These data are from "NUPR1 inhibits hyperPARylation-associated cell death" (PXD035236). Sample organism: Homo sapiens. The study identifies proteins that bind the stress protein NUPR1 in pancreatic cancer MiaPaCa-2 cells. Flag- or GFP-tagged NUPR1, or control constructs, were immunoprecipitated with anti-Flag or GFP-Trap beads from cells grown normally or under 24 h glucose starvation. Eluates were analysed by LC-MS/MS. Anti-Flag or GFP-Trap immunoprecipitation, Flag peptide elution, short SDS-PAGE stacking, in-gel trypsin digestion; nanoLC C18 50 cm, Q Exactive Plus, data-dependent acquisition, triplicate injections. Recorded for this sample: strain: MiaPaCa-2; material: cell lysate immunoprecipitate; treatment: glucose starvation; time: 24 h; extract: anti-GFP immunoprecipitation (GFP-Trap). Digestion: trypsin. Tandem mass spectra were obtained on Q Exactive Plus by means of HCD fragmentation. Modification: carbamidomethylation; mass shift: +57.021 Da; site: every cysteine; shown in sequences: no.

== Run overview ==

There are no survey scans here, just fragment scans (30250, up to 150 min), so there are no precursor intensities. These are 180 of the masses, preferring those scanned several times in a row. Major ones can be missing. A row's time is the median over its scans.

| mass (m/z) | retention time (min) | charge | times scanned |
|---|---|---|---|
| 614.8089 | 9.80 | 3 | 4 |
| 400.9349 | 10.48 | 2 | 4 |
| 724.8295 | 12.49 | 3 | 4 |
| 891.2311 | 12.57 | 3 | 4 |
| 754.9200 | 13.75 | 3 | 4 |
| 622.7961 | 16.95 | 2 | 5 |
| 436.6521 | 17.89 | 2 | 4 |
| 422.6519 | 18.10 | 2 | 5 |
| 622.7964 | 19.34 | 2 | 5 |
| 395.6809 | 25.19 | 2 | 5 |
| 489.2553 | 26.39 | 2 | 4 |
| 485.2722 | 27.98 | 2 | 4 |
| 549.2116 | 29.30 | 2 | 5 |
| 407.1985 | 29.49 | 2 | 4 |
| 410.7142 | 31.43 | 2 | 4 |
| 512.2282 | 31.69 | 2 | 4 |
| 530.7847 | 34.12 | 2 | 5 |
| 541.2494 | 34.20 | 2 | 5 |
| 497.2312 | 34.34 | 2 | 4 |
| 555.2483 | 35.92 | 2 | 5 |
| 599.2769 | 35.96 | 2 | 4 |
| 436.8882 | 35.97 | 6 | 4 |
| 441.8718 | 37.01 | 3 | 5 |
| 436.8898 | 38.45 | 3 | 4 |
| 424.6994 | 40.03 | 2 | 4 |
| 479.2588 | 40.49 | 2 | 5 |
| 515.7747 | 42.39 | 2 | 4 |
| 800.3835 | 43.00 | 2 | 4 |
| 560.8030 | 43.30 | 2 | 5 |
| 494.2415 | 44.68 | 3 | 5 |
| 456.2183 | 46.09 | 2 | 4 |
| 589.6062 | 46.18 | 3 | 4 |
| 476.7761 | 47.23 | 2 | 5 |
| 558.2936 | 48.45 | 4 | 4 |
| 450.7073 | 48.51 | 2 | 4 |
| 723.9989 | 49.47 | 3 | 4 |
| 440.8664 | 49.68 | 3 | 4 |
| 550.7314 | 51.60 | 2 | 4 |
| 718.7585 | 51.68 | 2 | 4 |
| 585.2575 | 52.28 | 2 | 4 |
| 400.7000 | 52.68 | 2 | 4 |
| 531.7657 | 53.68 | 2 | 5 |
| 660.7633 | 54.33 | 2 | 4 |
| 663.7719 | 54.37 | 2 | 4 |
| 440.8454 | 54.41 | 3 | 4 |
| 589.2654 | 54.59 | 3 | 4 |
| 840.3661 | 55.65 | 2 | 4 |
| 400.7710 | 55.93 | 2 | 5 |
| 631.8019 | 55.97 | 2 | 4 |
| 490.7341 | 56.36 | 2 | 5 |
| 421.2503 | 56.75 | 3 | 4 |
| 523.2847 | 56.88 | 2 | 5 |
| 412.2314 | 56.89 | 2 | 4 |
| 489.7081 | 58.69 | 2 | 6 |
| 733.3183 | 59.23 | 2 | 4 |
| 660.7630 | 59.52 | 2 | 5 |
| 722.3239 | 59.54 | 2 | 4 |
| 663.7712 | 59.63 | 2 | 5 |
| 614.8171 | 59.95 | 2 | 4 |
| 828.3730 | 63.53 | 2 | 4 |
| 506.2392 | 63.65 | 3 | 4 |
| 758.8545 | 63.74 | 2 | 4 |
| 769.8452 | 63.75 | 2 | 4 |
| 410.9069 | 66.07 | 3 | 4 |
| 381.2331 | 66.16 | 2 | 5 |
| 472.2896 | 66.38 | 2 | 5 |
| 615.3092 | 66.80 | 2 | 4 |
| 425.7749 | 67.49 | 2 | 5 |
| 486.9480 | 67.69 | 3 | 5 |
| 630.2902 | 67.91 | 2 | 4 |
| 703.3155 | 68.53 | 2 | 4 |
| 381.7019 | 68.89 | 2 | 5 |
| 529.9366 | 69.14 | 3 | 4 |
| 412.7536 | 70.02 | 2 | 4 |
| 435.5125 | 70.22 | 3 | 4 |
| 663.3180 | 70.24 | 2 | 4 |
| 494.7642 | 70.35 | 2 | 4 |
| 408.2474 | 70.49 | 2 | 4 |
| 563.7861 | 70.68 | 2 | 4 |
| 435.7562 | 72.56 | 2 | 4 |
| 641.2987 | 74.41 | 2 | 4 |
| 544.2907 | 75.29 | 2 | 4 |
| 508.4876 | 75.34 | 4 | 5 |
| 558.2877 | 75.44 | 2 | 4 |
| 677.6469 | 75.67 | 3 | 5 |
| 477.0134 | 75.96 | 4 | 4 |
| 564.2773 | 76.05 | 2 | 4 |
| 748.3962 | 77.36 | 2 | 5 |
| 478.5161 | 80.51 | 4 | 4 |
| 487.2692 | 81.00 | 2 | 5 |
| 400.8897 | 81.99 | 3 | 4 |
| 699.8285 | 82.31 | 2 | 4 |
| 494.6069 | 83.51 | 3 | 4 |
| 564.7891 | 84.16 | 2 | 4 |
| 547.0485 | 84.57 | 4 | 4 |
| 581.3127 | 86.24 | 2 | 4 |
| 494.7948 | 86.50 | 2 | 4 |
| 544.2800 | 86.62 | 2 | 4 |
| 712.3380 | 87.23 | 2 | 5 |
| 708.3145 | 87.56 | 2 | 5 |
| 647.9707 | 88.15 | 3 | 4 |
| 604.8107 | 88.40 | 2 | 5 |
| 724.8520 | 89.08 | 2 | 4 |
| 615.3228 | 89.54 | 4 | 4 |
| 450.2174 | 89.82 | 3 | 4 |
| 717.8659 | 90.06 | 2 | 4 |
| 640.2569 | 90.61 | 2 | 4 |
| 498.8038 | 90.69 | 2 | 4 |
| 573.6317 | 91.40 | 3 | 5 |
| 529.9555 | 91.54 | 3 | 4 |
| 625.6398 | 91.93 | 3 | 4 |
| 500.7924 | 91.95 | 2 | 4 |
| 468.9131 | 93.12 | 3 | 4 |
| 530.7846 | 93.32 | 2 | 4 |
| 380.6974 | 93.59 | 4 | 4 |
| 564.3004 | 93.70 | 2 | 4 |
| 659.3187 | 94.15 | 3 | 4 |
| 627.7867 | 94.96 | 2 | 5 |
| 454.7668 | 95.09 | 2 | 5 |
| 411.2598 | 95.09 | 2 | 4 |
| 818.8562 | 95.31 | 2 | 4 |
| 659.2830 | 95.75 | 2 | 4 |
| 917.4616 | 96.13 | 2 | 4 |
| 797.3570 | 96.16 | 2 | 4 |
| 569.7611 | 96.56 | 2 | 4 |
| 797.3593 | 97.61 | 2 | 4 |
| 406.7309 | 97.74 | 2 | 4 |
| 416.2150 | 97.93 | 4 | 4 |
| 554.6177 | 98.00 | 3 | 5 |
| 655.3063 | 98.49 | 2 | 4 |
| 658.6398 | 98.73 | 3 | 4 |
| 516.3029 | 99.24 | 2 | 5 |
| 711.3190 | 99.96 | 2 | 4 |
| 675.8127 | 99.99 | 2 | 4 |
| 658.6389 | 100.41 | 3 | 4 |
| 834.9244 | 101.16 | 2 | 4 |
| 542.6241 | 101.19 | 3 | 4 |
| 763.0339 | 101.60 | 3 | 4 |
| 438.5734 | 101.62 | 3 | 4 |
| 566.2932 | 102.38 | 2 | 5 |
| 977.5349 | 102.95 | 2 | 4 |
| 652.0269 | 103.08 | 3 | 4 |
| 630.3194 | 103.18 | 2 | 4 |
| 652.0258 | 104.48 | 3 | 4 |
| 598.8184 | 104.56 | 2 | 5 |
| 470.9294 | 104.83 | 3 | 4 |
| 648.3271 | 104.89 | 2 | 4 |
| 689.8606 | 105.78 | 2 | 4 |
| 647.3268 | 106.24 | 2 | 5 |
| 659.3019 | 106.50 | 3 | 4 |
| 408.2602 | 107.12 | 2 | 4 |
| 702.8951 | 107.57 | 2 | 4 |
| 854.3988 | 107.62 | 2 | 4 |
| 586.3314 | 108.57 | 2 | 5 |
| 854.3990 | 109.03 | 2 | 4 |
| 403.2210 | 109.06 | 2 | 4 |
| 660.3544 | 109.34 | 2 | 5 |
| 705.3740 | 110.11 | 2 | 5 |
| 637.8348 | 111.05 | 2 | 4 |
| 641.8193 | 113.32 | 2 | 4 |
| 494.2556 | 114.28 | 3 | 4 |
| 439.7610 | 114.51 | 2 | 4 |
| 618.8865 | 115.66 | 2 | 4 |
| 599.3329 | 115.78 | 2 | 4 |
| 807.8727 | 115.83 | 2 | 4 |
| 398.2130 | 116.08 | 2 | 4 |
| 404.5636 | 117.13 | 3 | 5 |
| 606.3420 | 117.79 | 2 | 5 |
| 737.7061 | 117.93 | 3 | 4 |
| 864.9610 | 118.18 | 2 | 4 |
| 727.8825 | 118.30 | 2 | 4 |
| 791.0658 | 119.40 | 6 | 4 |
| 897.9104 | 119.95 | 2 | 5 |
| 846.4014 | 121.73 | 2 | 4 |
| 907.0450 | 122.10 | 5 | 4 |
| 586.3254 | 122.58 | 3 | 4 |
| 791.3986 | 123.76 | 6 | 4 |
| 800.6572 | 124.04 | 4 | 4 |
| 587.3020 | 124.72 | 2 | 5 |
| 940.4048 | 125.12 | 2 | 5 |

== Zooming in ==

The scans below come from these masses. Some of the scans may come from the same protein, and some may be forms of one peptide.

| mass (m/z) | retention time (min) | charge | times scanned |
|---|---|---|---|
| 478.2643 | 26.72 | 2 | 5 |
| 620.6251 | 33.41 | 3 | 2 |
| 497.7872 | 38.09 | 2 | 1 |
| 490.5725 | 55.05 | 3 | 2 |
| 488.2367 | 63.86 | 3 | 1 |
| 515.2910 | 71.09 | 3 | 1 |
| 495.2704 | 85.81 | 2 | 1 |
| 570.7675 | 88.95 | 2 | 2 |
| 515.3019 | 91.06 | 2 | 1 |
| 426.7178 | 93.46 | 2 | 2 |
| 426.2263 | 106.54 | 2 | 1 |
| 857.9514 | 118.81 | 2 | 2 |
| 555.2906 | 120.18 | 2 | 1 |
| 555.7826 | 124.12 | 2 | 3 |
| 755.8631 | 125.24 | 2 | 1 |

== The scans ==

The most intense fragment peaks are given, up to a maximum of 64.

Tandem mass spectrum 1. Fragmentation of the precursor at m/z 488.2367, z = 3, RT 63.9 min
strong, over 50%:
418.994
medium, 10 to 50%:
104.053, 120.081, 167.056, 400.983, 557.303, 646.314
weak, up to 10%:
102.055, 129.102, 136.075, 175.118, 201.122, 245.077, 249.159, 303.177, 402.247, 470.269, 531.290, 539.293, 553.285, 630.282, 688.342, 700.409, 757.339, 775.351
Fragment matches: 175.118 [y1], 303.177 [y2], 402.247 [y3], 531.290 [y4], 646.314 [y5], 775.351 [y6], 470.269 [b4], 557.303 [b5], 688.342 [b6], 757.339 [y6-H2O], 120.081 [b2-NH3 2+], 539.293 [b5-H2O], 245.077 [ED internal], 102.055 [imm E], 104.053 [imm M]
Top hit: RVVDSMEDEVQR (confidence 0.99)
Source protein: Phenylalanine--tRNA ligase alpha subunit (FARSA, Q9Y285)

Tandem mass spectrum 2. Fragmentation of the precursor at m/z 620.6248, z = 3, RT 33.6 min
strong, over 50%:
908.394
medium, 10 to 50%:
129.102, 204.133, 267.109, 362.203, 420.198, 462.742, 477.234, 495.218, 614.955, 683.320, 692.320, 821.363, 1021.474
Fragment matches: 204.133 [y2], 362.203 [y4], 477.234 [y5], 692.320 [y7], 821.363 [y8], 908.394 [y9], 1021.474 [y10], 683.320 [y13 2+], 267.109 [b2], 495.218 [b4], 420.198 [b7 2+], 129.102 [y1-H2O], 614.955 [parent-NH3 3+]
Top hit: HEVEKSEISENTDASGK (confidence 0.99)
Source protein: LIM domain and actin-binding protein 1 (LIMA1, Q9UHB6)

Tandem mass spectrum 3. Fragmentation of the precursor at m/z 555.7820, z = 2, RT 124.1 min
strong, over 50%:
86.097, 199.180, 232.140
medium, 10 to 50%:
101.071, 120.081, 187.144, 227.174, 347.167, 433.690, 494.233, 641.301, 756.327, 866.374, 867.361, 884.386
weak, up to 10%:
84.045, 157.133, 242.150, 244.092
Fragment matches: 232.140 [y2], 347.167 [y3], 494.233 [y4], 641.301 [y5], 756.327 [y6], 884.386 [y7], 227.174 [b2], 866.374 [y7-H2O], 867.361 [y7-NH3], 433.690 [y7-H2O 2+], 199.180 [a2], 242.150 [LQ internal], 244.092 [QD internal], 84.045 [imm Q-NH3], 86.097 [imm L/I], 101.071 [imm Q], 120.081 [imm F]
Top hit: LLQDFFN(+0.98)GR (confidence 0.99)
Source protein: Heat shock 70 kDa protein 1A (HSPA1A, P0DMV8)

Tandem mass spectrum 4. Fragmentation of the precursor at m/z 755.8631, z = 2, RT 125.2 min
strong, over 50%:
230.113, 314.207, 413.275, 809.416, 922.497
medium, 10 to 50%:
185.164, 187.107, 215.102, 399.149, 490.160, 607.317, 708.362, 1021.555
Fragment matches: 607.317 [y5], 708.362 [y6], 809.416 [y7], 922.497 [y8], 1021.555 [y9], 215.102 [b2], 490.160 [b4], 187.107 [a2], 314.207 [VLT internal]
Top hit: DVDCVLTTGEVFR (confidence 0.99)
Source protein: Cytosolic iron-sulfur assembly component 3 (CIAO3, Q9H6Q4)

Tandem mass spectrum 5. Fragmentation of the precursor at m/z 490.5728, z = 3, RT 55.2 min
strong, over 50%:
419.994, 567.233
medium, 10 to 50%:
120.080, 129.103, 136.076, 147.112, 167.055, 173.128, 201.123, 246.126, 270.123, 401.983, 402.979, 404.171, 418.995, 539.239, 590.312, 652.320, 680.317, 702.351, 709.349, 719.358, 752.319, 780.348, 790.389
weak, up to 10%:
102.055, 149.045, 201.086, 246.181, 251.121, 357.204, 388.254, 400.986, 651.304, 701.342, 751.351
Fragment matches: 147.112 [y1], 246.181 [y2], 388.254 [y4], 590.312 [y6], 719.358 [y7], 790.389 [y8], 404.171 [b3], 567.233 [b4], 680.317 [b5], 751.351 [b6], 129.103 [y1-H2O], 701.342 [y7-H2O], 539.239 [a4], 652.320 [a5], 102.055 [imm E], 136.076 [imm Y]
Top hit: RCSYIAESDAAVK (confidence 0.99)
Source protein: Amyloid protein-binding protein 2 (APPBP2, Q92624)

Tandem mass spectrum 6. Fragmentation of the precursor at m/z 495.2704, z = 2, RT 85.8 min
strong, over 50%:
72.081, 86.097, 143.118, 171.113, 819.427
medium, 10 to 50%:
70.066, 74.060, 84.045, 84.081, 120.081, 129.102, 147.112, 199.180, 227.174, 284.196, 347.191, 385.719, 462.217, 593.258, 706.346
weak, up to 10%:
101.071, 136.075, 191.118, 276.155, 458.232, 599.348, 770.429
Fragment matches: 147.112 [y1], 276.155 [y2], 347.191 [y3], 462.217 [y4], 593.258 [y5], 706.346 [y6], 819.427 [y7], 171.113 [b2], 284.196 [b3], 129.102 [y1-H2O], 143.118 [a2], 199.180 [LL-CO internal], 227.174 [LL internal], 72.081 [imm V], 84.045 [imm E-H2O], 84.081 [imm K-NH3], 86.097 [imm L/I]
Top hit: AVLLMDAEK (confidence 0.99)
Source protein: E3 ubiquitin-protein ligase NEDD4-like (NEDD4L, Q96PU5)

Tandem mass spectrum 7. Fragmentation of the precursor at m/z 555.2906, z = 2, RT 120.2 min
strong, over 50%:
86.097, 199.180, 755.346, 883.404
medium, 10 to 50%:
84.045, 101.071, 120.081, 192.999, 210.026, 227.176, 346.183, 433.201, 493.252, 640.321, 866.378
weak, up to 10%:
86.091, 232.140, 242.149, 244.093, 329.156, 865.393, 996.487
Against scan 3, this peptide measures about 0.98 Da lighter. Recurring here: that scan's b2 and y2. Shifted by that mass: scan 3's y3 to 346.183, y4 to 493.252, y5 to 640.321, y6 to 755.346, y7 to 883.404.
Fragment matches: 232.140 [y2], 346.183 [y3], 493.252 [y4], 640.321 [y5], 755.346 [y6], 883.404 [y7], 996.487 [y8], 227.176 [b2], 329.156 [y3-NH3], 865.393 [y7-H2O], 866.378 [y7-NH3], 433.201 [y7-H2O 2+], 199.180 [a2], 242.149 [LQ internal], 244.093 [QD internal], 84.045 [imm Q-NH3], 86.097 [imm L/I], 101.071 [imm Q], 120.081 [imm F]
Top hit: LLQDFFNGR (confidence 0.99)
Source protein: Heat shock 70 kDa protein 1A (HSPA1A, P0DMV8)

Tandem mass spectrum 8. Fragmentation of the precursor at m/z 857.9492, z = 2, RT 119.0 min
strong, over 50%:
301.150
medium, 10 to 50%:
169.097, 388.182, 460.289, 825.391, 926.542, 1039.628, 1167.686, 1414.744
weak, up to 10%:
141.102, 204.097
Fragment matches: 204.097 [y2], 301.150 [y3], 388.182 [y4], 460.289 [b4], 926.542 [b8], 1039.628 [b9], 1167.686 [b10], 1414.744 [b12], 141.102 [AP-CO internal], 169.097 [AP internal]
Top hit: KLFAPQQILQCSPAN (confidence 0.99)
Source protein: Thymidine kinase, cytosolic (TK1, P04183)

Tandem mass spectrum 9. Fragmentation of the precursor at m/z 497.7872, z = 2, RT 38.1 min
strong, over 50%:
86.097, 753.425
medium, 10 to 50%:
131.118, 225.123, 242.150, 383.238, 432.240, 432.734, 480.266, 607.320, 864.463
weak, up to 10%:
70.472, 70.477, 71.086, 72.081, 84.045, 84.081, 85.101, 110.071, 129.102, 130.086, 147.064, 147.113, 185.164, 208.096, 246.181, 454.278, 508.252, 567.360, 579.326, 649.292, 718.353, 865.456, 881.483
Fragment matches: 147.113 [y1], 246.181 [y2], 383.238 [y3], 454.278 [y4], 567.360 [y5], 753.425 [y7], 881.483 [y8], 242.150 [b2], 129.102 [y1-H2O], 130.086 [y1-NH3], 864.463 [y8-NH3], 432.240 [y8-H2O 2+], 432.734 [y8-NH3 2+], 225.123 [b2-NH3], 72.081 [imm V], 84.045 [imm E-H2O], 84.081 [imm K-NH3], 86.097 [imm L/I], 110.071 [imm H]
Top hit: LQGEIAHVK (confidence 0.99)
Source protein: Keratin, type II cytoskeletal 2 epidermal (KRT2, P35908) (or a close relative), a common contaminant

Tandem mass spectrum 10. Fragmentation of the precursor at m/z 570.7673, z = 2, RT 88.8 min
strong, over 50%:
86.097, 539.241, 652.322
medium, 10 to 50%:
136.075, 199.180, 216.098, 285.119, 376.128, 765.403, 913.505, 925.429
Fragment matches: 539.241 [y4], 652.322 [y5], 765.403 [y6], 925.429 [y7], 216.098 [b2], 376.128 [b3], 86.097 [imm L/I]
Top hit: TNCILFCGR (confidence 0.99)
Source protein: Serpin B8 (SERPINB8, P50452)

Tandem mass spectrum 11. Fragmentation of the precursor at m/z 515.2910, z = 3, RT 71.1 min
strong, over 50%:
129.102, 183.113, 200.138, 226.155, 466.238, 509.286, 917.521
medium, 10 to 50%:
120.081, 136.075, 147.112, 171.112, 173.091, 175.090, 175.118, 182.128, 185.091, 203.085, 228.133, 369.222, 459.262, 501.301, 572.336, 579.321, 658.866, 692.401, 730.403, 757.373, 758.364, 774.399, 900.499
Fragment matches: 175.118 [y1], 466.238 [y4], 579.321 [y5], 692.401 [y6], 917.521 [y8], 459.262 [y8 2+], 658.866 [y12 2+], 228.133 [b2], 200.138 [a2], 509.286 [parent-H2O 3+], 185.091 [SP internal], 226.155 [PK internal], 136.075 [imm Y]
Top hit: QVSSPKPQIIYGAR (confidence 0.90)
Source protein: Tripartite motif-containing protein 5 (TRIM5, Q9C035)

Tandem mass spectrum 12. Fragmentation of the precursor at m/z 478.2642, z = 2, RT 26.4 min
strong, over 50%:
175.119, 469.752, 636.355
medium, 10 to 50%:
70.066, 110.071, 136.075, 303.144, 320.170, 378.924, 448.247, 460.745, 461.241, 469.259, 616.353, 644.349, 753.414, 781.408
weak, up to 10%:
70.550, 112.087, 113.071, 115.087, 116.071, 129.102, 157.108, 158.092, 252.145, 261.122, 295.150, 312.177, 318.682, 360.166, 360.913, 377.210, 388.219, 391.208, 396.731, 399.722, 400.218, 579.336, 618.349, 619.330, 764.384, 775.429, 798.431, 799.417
Fragment matches: 175.119 [y1], 579.336 [y4], 636.355 [y5], 318.682 [y5 2+], 799.417 [y6], 400.218 [y6 2+], 320.170 [b2], 781.408 [b6], 391.208 [b6 2+], 157.108 [y1-H2O], 158.092 [y1-NH3], 618.349 [y5-H2O], 619.330 [y5-NH3], 303.144 [b2-NH3], 360.166 [b3-NH3], 764.384 [b6-NH3], 753.414 [a6], 469.259 [parent-H2O 2+], 469.752 [parent-NH3 2+], 112.087 [imm R-NH3], 136.075 [imm Y]
Top hit: RYGFTRR (confidence 0.85); alternatively another sequence or form (confidence 0.15)
Source protein: Arginine/serine-rich protein 1 (RSRP1, Q9BUV0)

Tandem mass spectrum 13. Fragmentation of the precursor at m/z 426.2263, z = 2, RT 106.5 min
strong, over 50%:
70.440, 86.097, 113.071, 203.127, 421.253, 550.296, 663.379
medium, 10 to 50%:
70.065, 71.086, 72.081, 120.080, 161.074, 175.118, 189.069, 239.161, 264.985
Fragment matches: 175.118 [y1], 421.253 [y3], 550.296 [y4], 663.379 [y5], 189.069 [b2], 161.074 [a2], 72.081 [imm V], 86.097 [imm L/I], 120.080 [imm F]
Top hit: GMLEVFR (confidence 0.99)
Source protein: Tripartite motif-containing protein 5 (TRIM5, Q9C035)

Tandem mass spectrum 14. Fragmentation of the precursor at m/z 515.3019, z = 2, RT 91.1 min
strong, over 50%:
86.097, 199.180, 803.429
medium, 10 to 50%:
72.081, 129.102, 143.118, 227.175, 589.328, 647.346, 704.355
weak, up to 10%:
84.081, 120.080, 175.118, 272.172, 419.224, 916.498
Fragment matches: 419.224 [y4], 589.328 [y6], 704.355 [y7], 803.429 [y8], 916.498 [y9], 227.175 [b2], 129.102 [y1-H2O], 199.180 [a2], 72.081 [imm V], 84.081 [imm K-NH3], 86.097 [imm L/I]
Top hit: LLVDGLGNTK (confidence 0.99)
Source protein: Ankyrin repeat domain-containing protein 50 (ANKRD50, Q9ULJ7)

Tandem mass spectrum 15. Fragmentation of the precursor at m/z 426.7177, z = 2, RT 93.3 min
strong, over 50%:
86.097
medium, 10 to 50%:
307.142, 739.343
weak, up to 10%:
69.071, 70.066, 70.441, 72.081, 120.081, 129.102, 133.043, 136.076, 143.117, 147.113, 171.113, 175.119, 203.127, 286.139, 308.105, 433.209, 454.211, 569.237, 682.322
Fragment matches: 147.113 [y1], 307.142 [y2], 454.211 [y3], 569.237 [y4], 682.322 [y5], 739.343 [y6], 171.113 [b2], 129.102 [y1-H2O], 143.117 [a2], 286.139 [GLD internal], 308.105 [FC internal], 433.209 [GLDF internal], 86.097 [imm L/I], 120.081 [imm F], 133.043 [imm C(cam)]
Top hit: IGLDFCK (confidence 0.99)
Source protein: ATP-dependent RNA helicase DDX3X (DDX3X, O00571) (or a close relative)

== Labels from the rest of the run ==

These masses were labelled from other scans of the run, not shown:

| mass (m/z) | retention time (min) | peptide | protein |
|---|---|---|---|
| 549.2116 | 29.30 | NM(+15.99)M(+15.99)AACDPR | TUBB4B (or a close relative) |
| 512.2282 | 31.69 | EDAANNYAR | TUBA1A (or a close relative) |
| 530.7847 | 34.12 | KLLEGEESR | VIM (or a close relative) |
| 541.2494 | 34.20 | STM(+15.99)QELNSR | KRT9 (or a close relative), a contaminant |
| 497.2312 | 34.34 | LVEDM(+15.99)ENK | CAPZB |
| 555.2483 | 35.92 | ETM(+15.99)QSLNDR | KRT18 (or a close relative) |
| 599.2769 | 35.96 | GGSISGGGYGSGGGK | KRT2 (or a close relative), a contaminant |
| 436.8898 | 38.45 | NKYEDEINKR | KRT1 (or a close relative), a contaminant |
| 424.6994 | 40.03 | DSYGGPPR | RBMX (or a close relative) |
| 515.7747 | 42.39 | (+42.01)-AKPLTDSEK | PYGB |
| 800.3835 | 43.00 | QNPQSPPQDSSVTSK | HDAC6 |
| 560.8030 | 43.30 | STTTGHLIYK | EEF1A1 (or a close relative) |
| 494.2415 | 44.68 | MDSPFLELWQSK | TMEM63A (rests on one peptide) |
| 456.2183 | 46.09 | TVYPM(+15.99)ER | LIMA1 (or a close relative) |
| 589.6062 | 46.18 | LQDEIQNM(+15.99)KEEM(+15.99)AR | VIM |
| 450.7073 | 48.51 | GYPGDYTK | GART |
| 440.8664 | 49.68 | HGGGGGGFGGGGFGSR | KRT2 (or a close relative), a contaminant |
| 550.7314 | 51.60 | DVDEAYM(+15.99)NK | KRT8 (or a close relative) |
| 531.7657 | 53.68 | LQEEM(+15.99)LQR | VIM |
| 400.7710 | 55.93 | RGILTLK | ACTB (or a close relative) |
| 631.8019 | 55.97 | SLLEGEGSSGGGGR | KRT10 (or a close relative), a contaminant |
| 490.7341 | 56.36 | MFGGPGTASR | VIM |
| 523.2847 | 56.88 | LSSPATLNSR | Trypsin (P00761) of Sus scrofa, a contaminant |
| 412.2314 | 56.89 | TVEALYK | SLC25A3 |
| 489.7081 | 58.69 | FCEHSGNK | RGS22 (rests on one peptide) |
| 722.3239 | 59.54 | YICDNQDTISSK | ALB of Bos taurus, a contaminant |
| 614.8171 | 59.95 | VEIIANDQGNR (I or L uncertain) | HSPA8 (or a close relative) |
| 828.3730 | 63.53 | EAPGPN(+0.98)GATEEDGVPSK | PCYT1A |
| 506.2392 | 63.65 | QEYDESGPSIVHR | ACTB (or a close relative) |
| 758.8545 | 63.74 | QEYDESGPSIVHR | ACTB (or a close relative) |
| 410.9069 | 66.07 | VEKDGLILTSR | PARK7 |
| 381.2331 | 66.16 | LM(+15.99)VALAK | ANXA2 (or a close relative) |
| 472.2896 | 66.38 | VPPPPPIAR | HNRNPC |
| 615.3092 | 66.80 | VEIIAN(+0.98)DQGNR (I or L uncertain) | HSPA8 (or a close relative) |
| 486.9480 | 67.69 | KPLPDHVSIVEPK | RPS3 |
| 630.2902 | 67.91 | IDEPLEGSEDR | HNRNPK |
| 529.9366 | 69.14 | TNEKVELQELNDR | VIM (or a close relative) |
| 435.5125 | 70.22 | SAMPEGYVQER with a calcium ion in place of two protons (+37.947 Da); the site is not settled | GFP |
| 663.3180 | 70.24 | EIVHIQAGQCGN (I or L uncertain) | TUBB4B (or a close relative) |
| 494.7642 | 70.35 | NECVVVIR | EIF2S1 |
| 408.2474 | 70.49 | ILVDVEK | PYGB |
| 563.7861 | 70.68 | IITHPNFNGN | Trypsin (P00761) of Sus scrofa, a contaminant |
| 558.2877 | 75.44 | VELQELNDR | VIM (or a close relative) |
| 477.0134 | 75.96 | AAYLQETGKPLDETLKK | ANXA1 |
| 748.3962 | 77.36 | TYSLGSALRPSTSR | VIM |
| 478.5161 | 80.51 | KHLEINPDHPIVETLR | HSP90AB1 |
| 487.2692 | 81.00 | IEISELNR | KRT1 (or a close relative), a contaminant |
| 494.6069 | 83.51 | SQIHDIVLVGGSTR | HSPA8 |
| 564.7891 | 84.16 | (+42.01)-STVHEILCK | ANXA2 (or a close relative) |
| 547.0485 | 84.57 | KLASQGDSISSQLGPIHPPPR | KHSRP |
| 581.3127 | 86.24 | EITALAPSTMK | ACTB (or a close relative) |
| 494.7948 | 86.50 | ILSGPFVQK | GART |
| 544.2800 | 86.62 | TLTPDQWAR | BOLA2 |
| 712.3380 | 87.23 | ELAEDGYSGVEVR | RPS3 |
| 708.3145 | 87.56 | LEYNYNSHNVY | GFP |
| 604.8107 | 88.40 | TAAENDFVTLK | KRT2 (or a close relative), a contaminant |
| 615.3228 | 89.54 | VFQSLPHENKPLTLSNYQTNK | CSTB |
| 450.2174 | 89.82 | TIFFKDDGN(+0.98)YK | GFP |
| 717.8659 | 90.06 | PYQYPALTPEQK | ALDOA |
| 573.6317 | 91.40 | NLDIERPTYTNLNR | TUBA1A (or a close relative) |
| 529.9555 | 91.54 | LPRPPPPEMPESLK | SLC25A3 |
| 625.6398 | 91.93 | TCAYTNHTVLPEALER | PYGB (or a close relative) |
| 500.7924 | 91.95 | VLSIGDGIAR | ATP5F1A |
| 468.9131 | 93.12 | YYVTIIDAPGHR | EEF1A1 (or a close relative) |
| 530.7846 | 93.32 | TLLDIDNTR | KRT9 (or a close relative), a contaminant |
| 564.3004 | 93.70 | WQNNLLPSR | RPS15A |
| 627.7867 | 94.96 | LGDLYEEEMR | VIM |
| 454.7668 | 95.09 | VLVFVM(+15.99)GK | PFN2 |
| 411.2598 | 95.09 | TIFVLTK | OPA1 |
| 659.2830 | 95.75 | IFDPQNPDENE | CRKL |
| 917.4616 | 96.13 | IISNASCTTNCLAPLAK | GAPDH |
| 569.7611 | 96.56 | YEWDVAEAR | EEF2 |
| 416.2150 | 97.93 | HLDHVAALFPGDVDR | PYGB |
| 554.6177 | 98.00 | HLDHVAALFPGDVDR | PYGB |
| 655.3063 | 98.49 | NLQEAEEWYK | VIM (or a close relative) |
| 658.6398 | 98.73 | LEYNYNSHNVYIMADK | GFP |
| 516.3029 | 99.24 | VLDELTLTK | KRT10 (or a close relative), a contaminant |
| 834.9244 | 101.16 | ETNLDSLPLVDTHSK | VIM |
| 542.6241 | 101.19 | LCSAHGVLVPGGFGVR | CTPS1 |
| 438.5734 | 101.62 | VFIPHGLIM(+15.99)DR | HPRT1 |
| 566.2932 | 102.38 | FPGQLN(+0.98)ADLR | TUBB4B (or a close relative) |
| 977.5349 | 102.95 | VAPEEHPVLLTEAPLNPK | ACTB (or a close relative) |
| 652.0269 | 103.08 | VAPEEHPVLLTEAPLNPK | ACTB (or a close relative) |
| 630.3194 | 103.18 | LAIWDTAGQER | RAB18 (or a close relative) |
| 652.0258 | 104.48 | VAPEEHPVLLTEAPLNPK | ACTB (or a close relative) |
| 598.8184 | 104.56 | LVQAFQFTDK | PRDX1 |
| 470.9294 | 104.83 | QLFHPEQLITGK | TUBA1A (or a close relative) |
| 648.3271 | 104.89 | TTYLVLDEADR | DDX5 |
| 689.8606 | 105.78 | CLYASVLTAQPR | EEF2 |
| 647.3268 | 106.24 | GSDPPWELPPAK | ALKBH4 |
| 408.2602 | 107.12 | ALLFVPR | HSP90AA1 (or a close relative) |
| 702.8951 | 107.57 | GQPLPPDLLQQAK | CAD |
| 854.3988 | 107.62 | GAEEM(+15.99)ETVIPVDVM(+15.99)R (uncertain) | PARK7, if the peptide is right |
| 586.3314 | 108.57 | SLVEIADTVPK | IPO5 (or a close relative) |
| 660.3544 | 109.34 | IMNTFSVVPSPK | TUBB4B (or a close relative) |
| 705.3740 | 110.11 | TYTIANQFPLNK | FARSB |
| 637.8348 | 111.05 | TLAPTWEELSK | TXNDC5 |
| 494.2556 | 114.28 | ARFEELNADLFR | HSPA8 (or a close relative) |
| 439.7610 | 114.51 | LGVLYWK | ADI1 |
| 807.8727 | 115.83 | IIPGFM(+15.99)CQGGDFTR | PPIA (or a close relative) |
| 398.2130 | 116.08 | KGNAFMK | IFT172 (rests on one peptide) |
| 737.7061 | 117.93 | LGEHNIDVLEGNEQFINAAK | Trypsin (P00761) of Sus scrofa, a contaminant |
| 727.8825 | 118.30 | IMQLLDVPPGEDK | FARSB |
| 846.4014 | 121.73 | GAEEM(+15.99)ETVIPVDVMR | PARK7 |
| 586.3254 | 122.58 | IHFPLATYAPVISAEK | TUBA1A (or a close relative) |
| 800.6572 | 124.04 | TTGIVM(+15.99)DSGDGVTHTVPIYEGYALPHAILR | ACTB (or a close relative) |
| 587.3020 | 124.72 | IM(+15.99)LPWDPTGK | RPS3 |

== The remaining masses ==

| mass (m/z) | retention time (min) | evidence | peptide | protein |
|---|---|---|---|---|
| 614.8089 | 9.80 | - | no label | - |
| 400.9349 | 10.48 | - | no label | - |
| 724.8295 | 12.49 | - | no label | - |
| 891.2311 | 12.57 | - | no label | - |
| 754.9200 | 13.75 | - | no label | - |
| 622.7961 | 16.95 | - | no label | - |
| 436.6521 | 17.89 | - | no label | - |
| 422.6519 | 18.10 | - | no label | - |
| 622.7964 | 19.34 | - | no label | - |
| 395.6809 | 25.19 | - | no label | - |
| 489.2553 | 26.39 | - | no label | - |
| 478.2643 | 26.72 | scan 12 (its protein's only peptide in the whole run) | RYGFTRR | RSRP1 (rests on one peptide) |
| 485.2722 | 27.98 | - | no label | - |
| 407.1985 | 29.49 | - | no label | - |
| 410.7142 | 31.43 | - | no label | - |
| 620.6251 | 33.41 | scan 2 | HEVEKSEISENTDASGK | LIMA1 |
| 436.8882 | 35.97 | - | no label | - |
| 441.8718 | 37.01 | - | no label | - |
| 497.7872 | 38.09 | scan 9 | LQGEIAHVK | KRT2 (or a close relative), a contaminant |
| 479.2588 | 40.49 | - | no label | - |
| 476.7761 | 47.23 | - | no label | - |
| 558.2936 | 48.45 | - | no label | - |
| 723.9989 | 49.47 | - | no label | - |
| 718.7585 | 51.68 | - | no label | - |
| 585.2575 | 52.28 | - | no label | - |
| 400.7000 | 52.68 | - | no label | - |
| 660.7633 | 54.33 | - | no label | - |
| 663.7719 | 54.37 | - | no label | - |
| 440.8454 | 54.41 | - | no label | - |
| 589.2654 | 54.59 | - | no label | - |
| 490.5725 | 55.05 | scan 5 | RCSYIAESDAAVK | APPBP2 |
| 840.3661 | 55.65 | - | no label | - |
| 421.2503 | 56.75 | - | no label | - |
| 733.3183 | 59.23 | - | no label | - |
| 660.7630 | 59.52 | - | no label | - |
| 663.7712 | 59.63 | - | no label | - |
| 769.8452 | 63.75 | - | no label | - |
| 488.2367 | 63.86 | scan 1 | RVVDSMEDEVQR | FARSA |
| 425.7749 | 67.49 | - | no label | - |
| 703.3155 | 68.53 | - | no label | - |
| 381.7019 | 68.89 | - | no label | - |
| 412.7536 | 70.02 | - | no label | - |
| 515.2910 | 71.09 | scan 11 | QVSSPKPQIIYGAR | TRIM5 |
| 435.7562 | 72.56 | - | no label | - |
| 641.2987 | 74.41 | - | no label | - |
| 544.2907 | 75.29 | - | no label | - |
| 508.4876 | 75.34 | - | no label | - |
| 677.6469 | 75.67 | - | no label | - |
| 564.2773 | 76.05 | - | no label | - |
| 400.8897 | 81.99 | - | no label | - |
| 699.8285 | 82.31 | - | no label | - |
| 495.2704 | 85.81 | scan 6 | AVLLMDAEK | NEDD4L |
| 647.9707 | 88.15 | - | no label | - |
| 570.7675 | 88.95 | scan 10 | TNCILFCGR | SERPINB8 |
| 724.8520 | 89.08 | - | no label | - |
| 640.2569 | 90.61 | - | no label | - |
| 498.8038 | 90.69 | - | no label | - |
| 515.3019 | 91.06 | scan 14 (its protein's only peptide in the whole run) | LLVDGLGNTK | ANKRD50 (rests on one peptide) |
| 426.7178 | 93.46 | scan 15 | IGLDFCK | DDX3X (or a close relative) |
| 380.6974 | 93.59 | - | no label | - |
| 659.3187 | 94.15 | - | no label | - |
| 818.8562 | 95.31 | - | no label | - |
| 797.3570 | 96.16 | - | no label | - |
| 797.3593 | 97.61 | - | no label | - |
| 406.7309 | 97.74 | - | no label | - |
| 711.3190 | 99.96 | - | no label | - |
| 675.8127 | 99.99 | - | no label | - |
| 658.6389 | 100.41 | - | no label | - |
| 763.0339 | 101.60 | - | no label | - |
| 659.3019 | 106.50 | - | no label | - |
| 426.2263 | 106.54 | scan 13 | GMLEVFR | TRIM5 |
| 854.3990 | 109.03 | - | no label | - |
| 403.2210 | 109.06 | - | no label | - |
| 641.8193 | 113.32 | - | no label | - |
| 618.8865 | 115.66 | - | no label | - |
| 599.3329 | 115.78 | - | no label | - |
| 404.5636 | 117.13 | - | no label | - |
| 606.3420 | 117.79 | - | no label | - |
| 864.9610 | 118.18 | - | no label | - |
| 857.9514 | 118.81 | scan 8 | KLFAPQQILQCSPAN | TK1 |
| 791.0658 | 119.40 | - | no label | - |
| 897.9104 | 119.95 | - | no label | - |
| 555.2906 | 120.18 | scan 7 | LLQDFFNGR | HSPA1A |
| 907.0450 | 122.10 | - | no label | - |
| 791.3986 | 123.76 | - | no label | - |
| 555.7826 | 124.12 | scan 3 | LLQDFFN(+0.98)GR | HSPA1A |
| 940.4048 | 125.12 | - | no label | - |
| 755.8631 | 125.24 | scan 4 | DVDCVLTTGEVFR | CIAO3 |

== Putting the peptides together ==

- Scans 11 and 13: 2 peptides of Tripartite motif-containing protein 5 (TRIM5, Q9C035). These scans cover residues 283-289 and 319-332 of its 493 residues.